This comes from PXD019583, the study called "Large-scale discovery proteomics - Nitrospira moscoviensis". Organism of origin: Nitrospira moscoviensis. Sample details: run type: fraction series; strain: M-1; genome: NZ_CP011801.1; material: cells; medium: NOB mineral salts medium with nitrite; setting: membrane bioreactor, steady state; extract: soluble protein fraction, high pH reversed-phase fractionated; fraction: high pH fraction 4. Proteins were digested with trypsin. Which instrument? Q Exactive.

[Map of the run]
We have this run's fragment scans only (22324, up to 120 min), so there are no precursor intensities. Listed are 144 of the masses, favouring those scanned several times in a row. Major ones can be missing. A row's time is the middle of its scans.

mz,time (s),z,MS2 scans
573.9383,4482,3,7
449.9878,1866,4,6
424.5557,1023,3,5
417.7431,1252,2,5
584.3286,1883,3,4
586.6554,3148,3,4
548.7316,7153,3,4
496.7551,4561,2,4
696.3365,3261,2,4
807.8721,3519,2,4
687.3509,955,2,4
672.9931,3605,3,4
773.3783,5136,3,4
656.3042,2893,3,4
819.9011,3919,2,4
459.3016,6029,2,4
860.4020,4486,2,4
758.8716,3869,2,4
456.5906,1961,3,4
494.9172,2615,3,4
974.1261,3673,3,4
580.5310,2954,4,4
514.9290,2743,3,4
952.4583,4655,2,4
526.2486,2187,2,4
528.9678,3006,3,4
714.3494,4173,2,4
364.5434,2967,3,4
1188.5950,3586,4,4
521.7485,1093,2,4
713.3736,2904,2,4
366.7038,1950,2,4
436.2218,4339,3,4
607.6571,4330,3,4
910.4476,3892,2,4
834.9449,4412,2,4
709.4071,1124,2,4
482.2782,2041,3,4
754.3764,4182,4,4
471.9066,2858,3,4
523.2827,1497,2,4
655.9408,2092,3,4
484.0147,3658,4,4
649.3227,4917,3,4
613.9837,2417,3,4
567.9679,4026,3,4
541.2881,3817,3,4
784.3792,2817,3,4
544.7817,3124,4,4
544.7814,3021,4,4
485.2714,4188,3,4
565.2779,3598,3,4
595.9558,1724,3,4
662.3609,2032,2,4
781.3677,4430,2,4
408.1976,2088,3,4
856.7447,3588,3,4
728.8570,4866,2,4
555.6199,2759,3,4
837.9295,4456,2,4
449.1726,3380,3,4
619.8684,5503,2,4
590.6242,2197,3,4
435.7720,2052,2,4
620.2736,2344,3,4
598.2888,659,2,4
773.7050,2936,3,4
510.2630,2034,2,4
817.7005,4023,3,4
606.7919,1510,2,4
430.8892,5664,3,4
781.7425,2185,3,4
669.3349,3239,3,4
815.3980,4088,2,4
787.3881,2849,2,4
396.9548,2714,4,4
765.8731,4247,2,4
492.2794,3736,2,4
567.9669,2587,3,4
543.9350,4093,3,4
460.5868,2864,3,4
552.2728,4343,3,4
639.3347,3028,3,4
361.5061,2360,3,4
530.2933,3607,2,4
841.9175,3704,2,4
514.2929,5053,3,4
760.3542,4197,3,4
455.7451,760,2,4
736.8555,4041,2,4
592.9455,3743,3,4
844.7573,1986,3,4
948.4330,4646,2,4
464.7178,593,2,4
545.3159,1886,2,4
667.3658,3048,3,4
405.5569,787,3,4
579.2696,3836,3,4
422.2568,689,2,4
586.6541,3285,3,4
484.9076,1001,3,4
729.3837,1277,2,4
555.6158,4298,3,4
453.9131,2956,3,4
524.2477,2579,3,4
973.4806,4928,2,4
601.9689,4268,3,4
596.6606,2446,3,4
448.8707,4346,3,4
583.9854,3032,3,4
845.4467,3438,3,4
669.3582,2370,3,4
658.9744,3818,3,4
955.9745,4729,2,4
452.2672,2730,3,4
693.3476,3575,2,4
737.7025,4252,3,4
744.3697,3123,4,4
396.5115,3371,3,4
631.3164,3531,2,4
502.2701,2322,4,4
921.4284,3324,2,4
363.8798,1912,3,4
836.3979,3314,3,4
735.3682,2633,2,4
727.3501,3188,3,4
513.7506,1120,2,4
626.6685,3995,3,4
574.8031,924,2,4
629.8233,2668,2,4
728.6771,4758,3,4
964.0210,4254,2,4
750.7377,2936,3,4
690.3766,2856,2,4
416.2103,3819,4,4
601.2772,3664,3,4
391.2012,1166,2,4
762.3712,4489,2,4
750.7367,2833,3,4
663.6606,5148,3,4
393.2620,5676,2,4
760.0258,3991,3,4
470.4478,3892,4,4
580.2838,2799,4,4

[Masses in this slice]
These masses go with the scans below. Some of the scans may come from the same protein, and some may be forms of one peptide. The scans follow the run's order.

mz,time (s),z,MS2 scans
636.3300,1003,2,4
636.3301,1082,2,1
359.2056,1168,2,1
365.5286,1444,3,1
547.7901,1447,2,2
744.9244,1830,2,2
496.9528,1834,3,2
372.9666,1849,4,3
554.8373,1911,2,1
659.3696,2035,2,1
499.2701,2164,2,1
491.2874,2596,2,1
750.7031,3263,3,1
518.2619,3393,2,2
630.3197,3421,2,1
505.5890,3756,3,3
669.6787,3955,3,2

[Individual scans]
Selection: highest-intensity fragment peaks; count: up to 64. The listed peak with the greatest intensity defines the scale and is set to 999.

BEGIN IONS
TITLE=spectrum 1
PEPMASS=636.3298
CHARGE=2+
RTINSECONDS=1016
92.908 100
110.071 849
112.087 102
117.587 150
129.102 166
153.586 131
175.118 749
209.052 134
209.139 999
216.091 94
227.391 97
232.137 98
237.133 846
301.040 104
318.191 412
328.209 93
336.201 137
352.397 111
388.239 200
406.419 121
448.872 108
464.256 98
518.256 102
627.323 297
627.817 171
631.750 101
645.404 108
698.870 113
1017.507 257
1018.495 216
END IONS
Top candidate: HVVQSAFDGRR, probability 99%
From: fructose-bisphosphate aldolase (fbaB, A0A0K2GFX6)
Peak labels: 110.071 imm(H), 112.087 imm(R-NH3), 175.118 y1+, 209.139 a2+, 237.133 b2+, 318.191 b3-H2O+, 336.201 b3+, 388.239 y3+, 464.256 b4+, 627.323 precursor-H2O++, 627.817 precursor-NH3++, 1017.507 y9-H2O+, 1018.495 y9-NH3+

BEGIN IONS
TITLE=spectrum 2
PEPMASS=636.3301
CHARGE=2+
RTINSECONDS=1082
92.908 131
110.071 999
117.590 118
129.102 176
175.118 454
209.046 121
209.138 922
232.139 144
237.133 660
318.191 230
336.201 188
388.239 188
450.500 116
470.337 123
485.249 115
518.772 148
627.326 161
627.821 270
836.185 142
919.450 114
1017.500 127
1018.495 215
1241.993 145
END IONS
The same precursor as scan 1. Recurring here: scan 1's b2+, b3+, y1+ and y3+.
Top candidate: HVVQSAFDGRR, probability 90%
From: fructose-bisphosphate aldolase (fbaB, A0A0K2GFX6)
Peak labels: 110.071 imm(H), 175.118 y1+, 209.138 a2+, 237.133 b2+, 318.191 b3-H2O+, 336.201 b3+, 388.239 y3+, 485.249 y4-H2O+, 627.326 precursor-H2O++, 627.821 precursor-NH3++, 919.450 y8-NH3+, 1018.495 y9-NH3+

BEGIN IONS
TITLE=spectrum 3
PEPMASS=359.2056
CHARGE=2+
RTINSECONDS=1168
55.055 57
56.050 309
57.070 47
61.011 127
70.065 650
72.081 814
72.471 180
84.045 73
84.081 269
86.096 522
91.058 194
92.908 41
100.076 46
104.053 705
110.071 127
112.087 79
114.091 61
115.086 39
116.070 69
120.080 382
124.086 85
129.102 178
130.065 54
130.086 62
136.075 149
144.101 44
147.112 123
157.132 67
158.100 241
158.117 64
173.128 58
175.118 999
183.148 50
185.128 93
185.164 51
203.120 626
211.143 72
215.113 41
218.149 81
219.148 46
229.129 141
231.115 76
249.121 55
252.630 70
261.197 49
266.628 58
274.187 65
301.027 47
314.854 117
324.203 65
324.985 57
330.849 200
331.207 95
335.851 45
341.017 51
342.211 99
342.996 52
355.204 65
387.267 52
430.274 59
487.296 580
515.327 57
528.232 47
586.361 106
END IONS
Top candidate: MVGVVGR, probability 98%
From: 6-phosphofructokinase (NITMOv2_1057, A0A0K2G961)
Peak labels: 72.081 imm(V), 104.053 imm(M), 112.087 imm(R-NH3), 175.118 y1+, 203.120 a2+, 215.113 y2-NH3+, 231.115 b2+, 331.207 y3+, 430.274 y4+, 487.296 y5+, 586.361 y6+

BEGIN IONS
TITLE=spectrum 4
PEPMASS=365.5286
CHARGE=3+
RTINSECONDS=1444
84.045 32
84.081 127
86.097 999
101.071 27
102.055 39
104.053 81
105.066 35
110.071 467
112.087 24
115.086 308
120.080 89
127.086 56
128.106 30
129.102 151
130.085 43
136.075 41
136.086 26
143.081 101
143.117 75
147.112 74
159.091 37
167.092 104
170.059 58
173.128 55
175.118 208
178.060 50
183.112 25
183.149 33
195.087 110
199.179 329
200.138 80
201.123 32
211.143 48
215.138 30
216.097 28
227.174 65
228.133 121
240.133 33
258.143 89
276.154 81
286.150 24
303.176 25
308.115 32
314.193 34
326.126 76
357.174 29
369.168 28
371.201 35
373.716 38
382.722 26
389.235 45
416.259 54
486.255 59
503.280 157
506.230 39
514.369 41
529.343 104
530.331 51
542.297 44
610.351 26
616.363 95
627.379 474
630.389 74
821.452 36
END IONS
Top candidate: AAMGHPLLER, probability 99%
From: Glycine--tRNA ligase alpha subunit (glyQ, A0A0K2GF60)
Peak labels: 84.045 imm(E-H2O), 86.097 imm(L/I), 102.055 imm(E), 104.053 imm(M), 110.071 imm(H), 112.087 imm(R-NH3), 115.086 a2+, 143.081 b2+, 167.092 int. GH-CO, 175.118 y1+, 183.149 int. PL-CO, 195.087 int. GH, 199.179 int. LL-CO, 211.143 int. PL, 227.174 int. LL, 286.150 y2-H2O+, 314.193 y5++, 326.126 int. MGH, 373.716 y6-H2O++, 382.722 y6++, 530.331 y4+, 610.351 y5-NH3+, 627.379 y5+, 821.452 y7+

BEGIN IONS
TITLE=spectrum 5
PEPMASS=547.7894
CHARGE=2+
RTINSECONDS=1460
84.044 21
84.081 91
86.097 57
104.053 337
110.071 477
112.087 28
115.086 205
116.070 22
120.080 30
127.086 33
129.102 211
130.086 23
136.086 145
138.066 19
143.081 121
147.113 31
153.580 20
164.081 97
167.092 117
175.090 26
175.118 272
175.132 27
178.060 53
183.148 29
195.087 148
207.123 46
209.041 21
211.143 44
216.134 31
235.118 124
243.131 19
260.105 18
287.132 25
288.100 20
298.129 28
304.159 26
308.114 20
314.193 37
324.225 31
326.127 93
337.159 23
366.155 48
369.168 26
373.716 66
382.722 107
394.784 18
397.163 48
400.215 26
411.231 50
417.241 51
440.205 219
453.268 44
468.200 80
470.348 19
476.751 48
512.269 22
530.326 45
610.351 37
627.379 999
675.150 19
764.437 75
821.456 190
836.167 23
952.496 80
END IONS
The same neutral mass as scan 4, at another charge and at about the same time. Recurring here: that scan's b2+, y1+, y4+, y5+, y5++, y6++ and y7+.
Top candidate: AAMGHPLLER, probability 99%
From: Glycine--tRNA ligase alpha subunit (glyQ, A0A0K2GF60)
Peak labels: 84.044 imm(E-H2O), 86.097 imm(L/I), 104.053 imm(M), 110.071 imm(H), 112.087 imm(R-NH3), 115.086 a2+, 143.081 b2+, 167.092 int. GH-CO, 175.118 y1+, 183.148 int. PL-CO, 195.087 int. GH, 207.123 int. HP-CO, 211.143 int. PL, 235.118 int. HP, 243.131 int. LE, 260.105 int. AMG, 287.132 y2-NH3+, 304.159 y2+, 314.193 y5++, 324.225 int. PLL, 326.127 int. MGH, 373.716 y6-H2O++, 382.722 y6++, 397.163 int. AMGH, 400.215 y3-NH3+, 411.231 y7++, 417.241 y3+, 440.205 a5+, 453.268 int. PLLE, 468.200 b5+, 476.751 y8++, 512.269 y9++, 530.326 y4+, 610.351 y5-NH3+, 627.379 y5+, 764.437 y6+, 821.456 y7+, 952.496 y8+

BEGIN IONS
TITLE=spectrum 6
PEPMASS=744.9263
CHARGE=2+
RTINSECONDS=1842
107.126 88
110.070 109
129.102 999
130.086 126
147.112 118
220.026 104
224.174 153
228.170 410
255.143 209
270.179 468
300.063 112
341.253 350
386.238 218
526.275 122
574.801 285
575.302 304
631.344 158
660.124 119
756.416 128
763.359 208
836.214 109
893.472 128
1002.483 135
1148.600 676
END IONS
Top candidate: VKLPSAHLEQPAAK, probability 99%
From: fructose-bisphosphate aldolase (fbaB, A0A0K2GFX6)
Peak labels: 110.070 imm(H), 129.102 y1-H2O+, 130.086 y1-NH3+, 147.112 y1+, 228.170 b2+, 341.253 b3+, 386.238 y4+, 526.275 y10++, 574.801 y11++, 575.302 y11++ isotope, 631.344 y12++, 756.416 y7+, 893.472 y8+, 1148.600 y11+

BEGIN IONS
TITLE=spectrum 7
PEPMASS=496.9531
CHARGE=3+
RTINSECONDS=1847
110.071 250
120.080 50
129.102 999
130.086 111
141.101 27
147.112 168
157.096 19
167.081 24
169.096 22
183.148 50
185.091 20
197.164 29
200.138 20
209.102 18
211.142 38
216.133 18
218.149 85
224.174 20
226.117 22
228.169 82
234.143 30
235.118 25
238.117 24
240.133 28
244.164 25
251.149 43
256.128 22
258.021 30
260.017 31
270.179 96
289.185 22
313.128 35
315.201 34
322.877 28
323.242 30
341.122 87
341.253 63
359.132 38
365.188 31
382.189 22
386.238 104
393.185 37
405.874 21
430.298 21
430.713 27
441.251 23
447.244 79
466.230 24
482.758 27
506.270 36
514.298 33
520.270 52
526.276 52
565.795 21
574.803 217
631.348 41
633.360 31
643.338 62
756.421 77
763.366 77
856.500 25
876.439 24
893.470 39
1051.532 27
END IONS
The same neutral mass as scan 6, at another charge and at about the same time. The peaks in common include that scan's b3+, y1+, y4+, y7+, y8+, y10++, y11++ and y12++.
Top candidate: VKLPSAHLEQPAAK, probability 99%
From: fructose-bisphosphate aldolase (fbaB, A0A0K2GFX6)
Peak labels: 110.071 imm(H), 129.102 y1-H2O+, 130.086 y1-NH3+, 141.101 int. PA-CO, 147.112 y1+, 157.096 int. PS-CO, 167.081 int. PS-H2O, 169.096 int. PA, 185.091 int. PS, 200.138 y2-H2O+, 209.102 int. AH, 211.142 b2-NH3+, 218.149 y2+, 226.117 int. QP, 228.169 b2+, 238.117 int. PSA-H2O, 240.133 int. PAA, 251.149 int. HL, 256.128 int. PSA, 289.185 y3+, 323.242 b3-H2O+, 341.253 b3+, 386.238 y4+, 393.185 int. PSAH, 447.244 y8++, 482.758 y9++, 506.270 int. PSAHL, 514.298 y5+, 526.276 y10++, 565.795 y11-H2O++, 574.803 y11++, 631.348 y12++, 643.338 y6+, 756.421 y7+, 893.470 y8+

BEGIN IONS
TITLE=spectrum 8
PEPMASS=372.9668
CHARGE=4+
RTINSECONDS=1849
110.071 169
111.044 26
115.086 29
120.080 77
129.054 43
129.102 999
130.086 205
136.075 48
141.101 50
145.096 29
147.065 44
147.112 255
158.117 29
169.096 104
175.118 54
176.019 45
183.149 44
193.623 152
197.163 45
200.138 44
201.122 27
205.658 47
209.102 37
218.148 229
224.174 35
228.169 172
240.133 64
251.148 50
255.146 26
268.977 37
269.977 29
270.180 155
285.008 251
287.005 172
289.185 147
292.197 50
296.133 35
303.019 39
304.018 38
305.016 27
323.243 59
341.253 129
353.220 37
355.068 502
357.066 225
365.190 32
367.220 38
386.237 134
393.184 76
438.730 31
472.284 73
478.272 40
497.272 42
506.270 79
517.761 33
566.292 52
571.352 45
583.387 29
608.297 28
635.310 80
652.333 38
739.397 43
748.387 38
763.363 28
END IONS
The same neutral mass as scan 6, at another charge and at about the same time. The peaks in common include that scan's b2+, b3+, y1+ and y4+.
Top candidate: VKLPSAHLEQPAAK, probability 99%
From: fructose-bisphosphate aldolase (fbaB, A0A0K2GFX6)
Peak labels: 110.071 imm(H), 129.102 y1-H2O+, 130.086 y1-NH3+, 145.096 y3++, 147.112 y1+, 193.623 y4++, 200.138 y2-H2O+, 201.122 y2-NH3+, 218.148 y2+, 228.169 b2+, 240.133 int. PAA, 289.185 y3+, 296.133 int. SAH, 323.243 b3-H2O+, 341.253 b3+, 367.220 b7++, 386.237 y4+, 393.184 int. PSAH, 438.730 y8-NH3++, 497.272 y5-NH3+, 506.270 int. PSAHL, 517.761 y10-NH3++, 566.292 y11-NH3++, 635.310 int. PSAHLE, 739.397 y7-NH3+

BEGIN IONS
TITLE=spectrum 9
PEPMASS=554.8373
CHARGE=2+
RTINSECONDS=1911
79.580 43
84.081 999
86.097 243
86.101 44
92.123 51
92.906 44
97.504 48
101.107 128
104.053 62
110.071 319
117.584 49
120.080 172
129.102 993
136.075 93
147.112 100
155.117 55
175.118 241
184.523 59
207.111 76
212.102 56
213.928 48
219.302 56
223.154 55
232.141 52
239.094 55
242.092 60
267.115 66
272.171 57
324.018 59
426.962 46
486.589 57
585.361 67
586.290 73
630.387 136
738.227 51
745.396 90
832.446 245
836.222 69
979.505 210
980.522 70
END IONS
Top candidate: KAGPIGPLLDK, probability 60%
From: Nucleotidyl transferase AbiEii/AbiGii toxin family protein (NITMOv2_3122, A0A0K2GEZ1), if the peptide is right
Peak labels: 84.081 imm(K-NH3), 86.097 imm(L/I), 101.107 a1+, 129.102 y1-H2O+, 147.112 y1+, 585.361 y5+

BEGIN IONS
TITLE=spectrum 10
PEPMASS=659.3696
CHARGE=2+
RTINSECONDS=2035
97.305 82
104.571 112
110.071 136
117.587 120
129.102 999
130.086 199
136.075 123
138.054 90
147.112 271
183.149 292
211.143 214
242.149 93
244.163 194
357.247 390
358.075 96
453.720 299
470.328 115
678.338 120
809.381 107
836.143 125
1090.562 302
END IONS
Top candidate: KVYEAEQIPIK, probability 90%
From: fructose-bisphosphate aldolase (fbaB, A0A0K2GFX6)
Peak labels: 129.102 y1-H2O+, 130.086 y1-NH3+, 136.075 imm(Y), 147.112 y1+, 211.143 b2-NH3+, 357.247 y3+, 470.328 y4+, 1090.562 y9+

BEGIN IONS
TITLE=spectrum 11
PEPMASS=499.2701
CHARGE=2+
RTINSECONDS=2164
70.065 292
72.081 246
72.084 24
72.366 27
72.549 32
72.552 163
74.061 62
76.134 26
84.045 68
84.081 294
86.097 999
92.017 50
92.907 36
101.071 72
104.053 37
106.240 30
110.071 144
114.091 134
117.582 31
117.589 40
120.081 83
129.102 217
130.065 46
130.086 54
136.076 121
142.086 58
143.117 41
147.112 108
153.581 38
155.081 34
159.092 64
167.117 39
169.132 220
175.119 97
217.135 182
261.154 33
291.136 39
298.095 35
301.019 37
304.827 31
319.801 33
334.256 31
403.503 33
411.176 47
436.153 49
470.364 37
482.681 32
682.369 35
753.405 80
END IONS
Top candidate: IMATGTYLK, probability 60%
From: Uncharacterized protein (NITMOv2_4556, A0A0K2GJ21), if the peptide is right
Peak labels: 74.061 imm(T), 84.081 imm(K-NH3), 86.097 imm(L/I), 104.053 imm(M), 129.102 y1-H2O+, 130.086 y1-NH3+, 136.076 imm(Y), 147.112 y1+, 217.135 a2+, 682.369 y6+, 753.405 y7+

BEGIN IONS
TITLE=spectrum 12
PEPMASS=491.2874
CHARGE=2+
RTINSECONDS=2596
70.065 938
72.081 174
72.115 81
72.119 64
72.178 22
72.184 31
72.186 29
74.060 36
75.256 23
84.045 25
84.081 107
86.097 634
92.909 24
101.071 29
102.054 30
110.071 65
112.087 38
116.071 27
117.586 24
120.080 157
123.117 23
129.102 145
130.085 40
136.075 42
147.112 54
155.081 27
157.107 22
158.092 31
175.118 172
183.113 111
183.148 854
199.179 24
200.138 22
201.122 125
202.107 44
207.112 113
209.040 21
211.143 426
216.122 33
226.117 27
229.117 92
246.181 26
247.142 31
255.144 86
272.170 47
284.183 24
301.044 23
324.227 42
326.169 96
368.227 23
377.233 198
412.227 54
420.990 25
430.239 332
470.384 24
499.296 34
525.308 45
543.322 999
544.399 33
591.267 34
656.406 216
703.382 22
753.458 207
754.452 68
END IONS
Top candidate: LDPILGTPR, probability 99%
From: Nucleotidyl transferase AbiEii/AbiGii toxin family protein (NITMOv2_3122, A0A0K2GEZ1)
Peak labels: 70.065 imm(P), 74.060 imm(T), 86.097 imm(L/I), 112.087 imm(R-NH3), 157.107 y1-H2O+, 158.092 y1-NH3+, 175.118 y1+, 183.148 int. PI-CO, 201.122 a2+, 207.112 y4-NH3++, 211.143 int. PI, 229.117 b2+, 255.144 y2-NH3+, 272.170 y2+, 324.227 int. PIL, 326.169 b3+, 368.227 y7-H2O++, 377.233 y7++, 412.227 y4-H2O+, 430.239 y4+, 525.308 y5-H2O+, 543.322 y5+, 656.406 y6+, 753.458 y7+

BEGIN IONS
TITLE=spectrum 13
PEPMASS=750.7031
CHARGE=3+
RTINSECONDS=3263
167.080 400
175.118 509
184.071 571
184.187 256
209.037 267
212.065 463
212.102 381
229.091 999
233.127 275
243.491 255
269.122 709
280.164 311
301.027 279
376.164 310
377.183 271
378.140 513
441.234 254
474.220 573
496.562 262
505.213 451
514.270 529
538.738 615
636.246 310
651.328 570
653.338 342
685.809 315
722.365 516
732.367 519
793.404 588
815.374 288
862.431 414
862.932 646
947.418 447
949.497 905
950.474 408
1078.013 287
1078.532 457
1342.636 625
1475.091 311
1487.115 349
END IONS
Top candidate: NNPSLPNGLTYEGVAAHGGQPR with an M+1 precursor, probability 90%
From: Indoleamine 2,3-dioxygenase (NITMOv2_0702, A0A0K2G855)
Peak labels: 175.118 y1+, 212.065 b2-NH3+, 229.091 b2+, 269.122 int. PNG, 514.270 y5+, 651.328 y6+, 722.365 y7+, 793.404 y8+, 862.431 y17++, 862.932 y17++ isotope, 949.497 y10+, 1078.532 y11+, 1342.636 y13+

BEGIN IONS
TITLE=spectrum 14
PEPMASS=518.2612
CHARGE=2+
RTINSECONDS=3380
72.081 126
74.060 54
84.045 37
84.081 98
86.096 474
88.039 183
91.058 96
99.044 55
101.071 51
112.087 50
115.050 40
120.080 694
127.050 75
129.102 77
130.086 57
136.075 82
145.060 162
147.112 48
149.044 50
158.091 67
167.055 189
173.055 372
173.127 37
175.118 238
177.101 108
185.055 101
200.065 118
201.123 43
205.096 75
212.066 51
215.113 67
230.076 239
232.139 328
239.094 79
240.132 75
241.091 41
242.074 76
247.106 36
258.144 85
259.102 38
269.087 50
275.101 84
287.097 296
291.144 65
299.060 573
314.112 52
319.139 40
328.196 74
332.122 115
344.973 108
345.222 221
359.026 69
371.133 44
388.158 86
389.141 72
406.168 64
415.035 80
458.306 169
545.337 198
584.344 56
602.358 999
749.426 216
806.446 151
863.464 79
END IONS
Top candidate: DGGGFGSIIGR, probability 99%
From: fructose-bisphosphate aldolase (fbaB, A0A0K2GFX6)
Peak labels: 86.096 imm(L/I), 88.039 a1+, 112.087 imm(R-NH3), 115.050 int. GG, 120.080 imm(F), 145.060 a2+, 158.091 y1-NH3+, 173.055 b2+, 173.127 int. SI-CO, 175.118 y1+, 177.101 int. GF-CO, 201.123 int. SI, 205.096 int. GF, 212.066 b3-H2O+, 215.113 y2-NH3+, 230.076 b3+, 232.139 y2+, 240.132 int. GSI-H2O, 258.144 int. GSI, 259.102 a4+, 269.087 b4-H2O+, 287.097 b4+, 319.139 int. GGGF, 328.196 y3-NH3+, 345.222 y3+, 458.306 y4+, 545.337 y5+, 584.344 y6-H2O+, 602.358 y6+, 749.426 y7+, 806.446 y8+, 863.464 y9+

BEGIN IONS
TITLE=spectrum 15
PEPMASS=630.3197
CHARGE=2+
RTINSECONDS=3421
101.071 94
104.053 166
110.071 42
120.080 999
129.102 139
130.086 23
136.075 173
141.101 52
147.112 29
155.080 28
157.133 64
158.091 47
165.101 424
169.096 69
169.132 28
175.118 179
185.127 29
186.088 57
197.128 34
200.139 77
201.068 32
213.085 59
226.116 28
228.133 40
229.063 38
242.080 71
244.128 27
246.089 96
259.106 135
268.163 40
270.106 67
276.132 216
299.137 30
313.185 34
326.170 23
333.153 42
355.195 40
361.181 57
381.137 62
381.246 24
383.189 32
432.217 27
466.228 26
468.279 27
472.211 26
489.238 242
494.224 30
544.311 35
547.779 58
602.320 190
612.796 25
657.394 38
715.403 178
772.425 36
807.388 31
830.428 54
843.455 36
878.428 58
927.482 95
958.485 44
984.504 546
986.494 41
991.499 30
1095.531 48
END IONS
Top candidate: FQGPDLLGAGER, probability 99%
From: Putative restriction endonuclease domain-containing protein (NITMOv2_3523, A0A0K2GG39)
Peak labels: 101.071 imm(Q), 120.080 imm(F), 155.080 int. GP, 158.091 y1-NH3+, 175.118 y1+, 186.088 int. QG, 213.085 int. PD, 259.106 b2-NH3+, 270.106 int. GPD, 276.132 b2+, 326.170 int. PDL, 333.153 b3+, 361.181 y3+, 383.189 int. GPDL, 432.217 y4+, 472.211 y5-NH3+, 489.238 y5+, 547.779 y11-H2O++, 602.320 y6+, 715.403 y7+, 830.428 y8+, 927.482 y9+, 984.504 y10+, 1095.531 y11-NH3+

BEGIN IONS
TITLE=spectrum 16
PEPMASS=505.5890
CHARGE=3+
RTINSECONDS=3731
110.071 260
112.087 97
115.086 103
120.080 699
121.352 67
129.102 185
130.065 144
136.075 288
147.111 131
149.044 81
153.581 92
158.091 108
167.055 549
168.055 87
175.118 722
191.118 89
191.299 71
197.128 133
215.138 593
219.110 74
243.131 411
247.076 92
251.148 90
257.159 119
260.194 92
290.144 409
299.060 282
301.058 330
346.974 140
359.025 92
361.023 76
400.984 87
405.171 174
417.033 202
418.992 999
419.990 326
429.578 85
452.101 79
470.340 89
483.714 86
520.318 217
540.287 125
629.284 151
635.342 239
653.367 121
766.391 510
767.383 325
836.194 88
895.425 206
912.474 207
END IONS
Top candidate: AFLHALESQIDDR, probability 99%
From: Indoleamine 2,3-dioxygenase (NITMOv2_0702, A0A0K2G855)
Peak labels: 110.071 imm(H), 112.087 imm(R-NH3), 120.080 imm(F), 158.091 y1-NH3+, 175.118 y1+, 191.118 a2+, 219.110 b2+, 290.144 y2+, 405.171 y3+, 540.287 b5+, 629.284 y5-NH3+, 653.367 b6+

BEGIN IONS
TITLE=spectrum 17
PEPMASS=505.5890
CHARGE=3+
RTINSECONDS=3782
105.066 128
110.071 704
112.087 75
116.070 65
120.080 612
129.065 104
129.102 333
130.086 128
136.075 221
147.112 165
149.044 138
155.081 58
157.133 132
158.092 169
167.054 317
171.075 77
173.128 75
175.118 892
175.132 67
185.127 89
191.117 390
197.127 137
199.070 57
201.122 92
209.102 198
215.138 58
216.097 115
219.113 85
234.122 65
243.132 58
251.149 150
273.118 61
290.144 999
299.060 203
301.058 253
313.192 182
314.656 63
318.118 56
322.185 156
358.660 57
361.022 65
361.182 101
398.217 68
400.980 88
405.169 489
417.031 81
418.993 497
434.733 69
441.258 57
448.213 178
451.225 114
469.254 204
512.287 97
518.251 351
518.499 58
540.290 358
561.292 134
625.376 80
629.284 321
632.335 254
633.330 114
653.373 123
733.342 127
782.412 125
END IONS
The same precursor as scan 16. Recurring here: that scan's b2+, b5+, b6+, y1+, y2+ and y3+.
Top candidate: AFLHALESQIDDR, probability 99%
From: Indoleamine 2,3-dioxygenase (NITMOv2_0702, A0A0K2G855)
Peak labels: 110.071 imm(H), 112.087 imm(R-NH3), 120.080 imm(F), 157.133 int. AL-CO, 158.092 y1-NH3+, 175.118 y1+, 185.127 int. AL, 191.117 a2+, 209.102 int. HA, 216.097 int. SQ, 219.113 b2+, 243.132 int. LE, 251.149 int. LH, 273.118 y2-NH3+, 290.144 y2+, 314.656 y5-H2O++, 322.185 int. LHA, 358.660 y6-NH3++, 398.217 int. FLH, 405.169 y3+, 441.258 a4+, 451.225 int. HALE, 469.254 b4+, 518.251 y4+, 540.290 b5+, 625.376 a6+, 629.284 y5-NH3+, 653.373 b6+, 733.342 y6+, 782.412 b7+
Probably mixed in: ITVQDNVLAISGER [z=3] - 215.138 b2+, 361.182 y3+, 448.213 y4+, 561.292 y5+, 632.335 y6+

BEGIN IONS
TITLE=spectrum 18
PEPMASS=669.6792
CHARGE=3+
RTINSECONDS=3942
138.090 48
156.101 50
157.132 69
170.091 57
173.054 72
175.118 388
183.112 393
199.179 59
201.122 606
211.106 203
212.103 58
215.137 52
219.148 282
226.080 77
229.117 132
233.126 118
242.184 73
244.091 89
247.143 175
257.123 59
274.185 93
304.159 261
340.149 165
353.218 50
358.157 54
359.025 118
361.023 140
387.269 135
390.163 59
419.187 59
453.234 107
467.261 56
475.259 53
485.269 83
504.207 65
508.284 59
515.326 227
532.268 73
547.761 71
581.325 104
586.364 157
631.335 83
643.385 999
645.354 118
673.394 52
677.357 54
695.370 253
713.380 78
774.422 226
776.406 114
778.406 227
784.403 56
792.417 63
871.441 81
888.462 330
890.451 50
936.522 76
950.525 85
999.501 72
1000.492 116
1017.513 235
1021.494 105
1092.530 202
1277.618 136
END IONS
Top candidate: none found

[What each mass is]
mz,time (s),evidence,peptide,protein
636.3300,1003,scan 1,HVVQSAFDGRR,fbaB
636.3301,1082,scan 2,HVVQSAFDGRR,fbaB
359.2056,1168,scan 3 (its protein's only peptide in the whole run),MVGVVGR,6-phosphofructokinase (A0A0K2G961) (rests on one peptide)
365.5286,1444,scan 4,AAMGHPLLER,glyQ
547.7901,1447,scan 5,AAMGHPLLER,glyQ
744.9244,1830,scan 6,VKLPSAHLEQPAAK,fbaB
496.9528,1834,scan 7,VKLPSAHLEQPAAK,fbaB
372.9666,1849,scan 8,VKLPSAHLEQPAAK,fbaB
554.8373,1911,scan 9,KAGPIGPLLDK (uncertain),"Nucleotidyl transferase AbiEii/AbiGii toxin family protein (A0A0K2GEZ1), if the peptide is right"
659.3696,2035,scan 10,KVYEAEQIPIK,fbaB
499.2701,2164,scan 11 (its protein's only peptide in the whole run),IMATGTYLK (uncertain),"Uncharacterized protein (A0A0K2GJ21), if the peptide is right (rests on one peptide)"
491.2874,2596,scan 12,LDPILGTPR,Nucleotidyl transferase AbiEii/AbiGii toxin family protein (A0A0K2GEZ1)
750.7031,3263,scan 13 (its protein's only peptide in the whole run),NNPSLPNGLTYEGVAAHGGQPR with an M+1 precursor,"Indoleamine 2,3-dioxygenase (A0A0K2G855) (rests on one peptide)"
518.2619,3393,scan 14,DGGGFGSIIGR,fbaB
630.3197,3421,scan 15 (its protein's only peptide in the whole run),FQGPDLLGAGER,Putative restriction endonuclease domain-containing protein (A0A0K2GG39) (rests on one peptide)
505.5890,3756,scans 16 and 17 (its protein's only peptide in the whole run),AFLHALESQIDDR,"Indoleamine 2,3-dioxygenase (A0A0K2G855) (rests on one peptide)"
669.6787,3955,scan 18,unlabelled,-

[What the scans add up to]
- Scans 1, 2, 6, 7, 8, 10 and 14: 4 peptides of fructose-bisphosphate aldolase (fbaB, A0A0K2GFX6). These scans cover residues 205-229, 237-247 and 271-281 of its 307 residues.
- Scans 13, 16 and 17: 2 peptides of Indoleamine 2,3-dioxygenase (NITMOv2_0702, A0A0K2G855). These scans cover residues 238-259 and 305-317 of its 402 residues.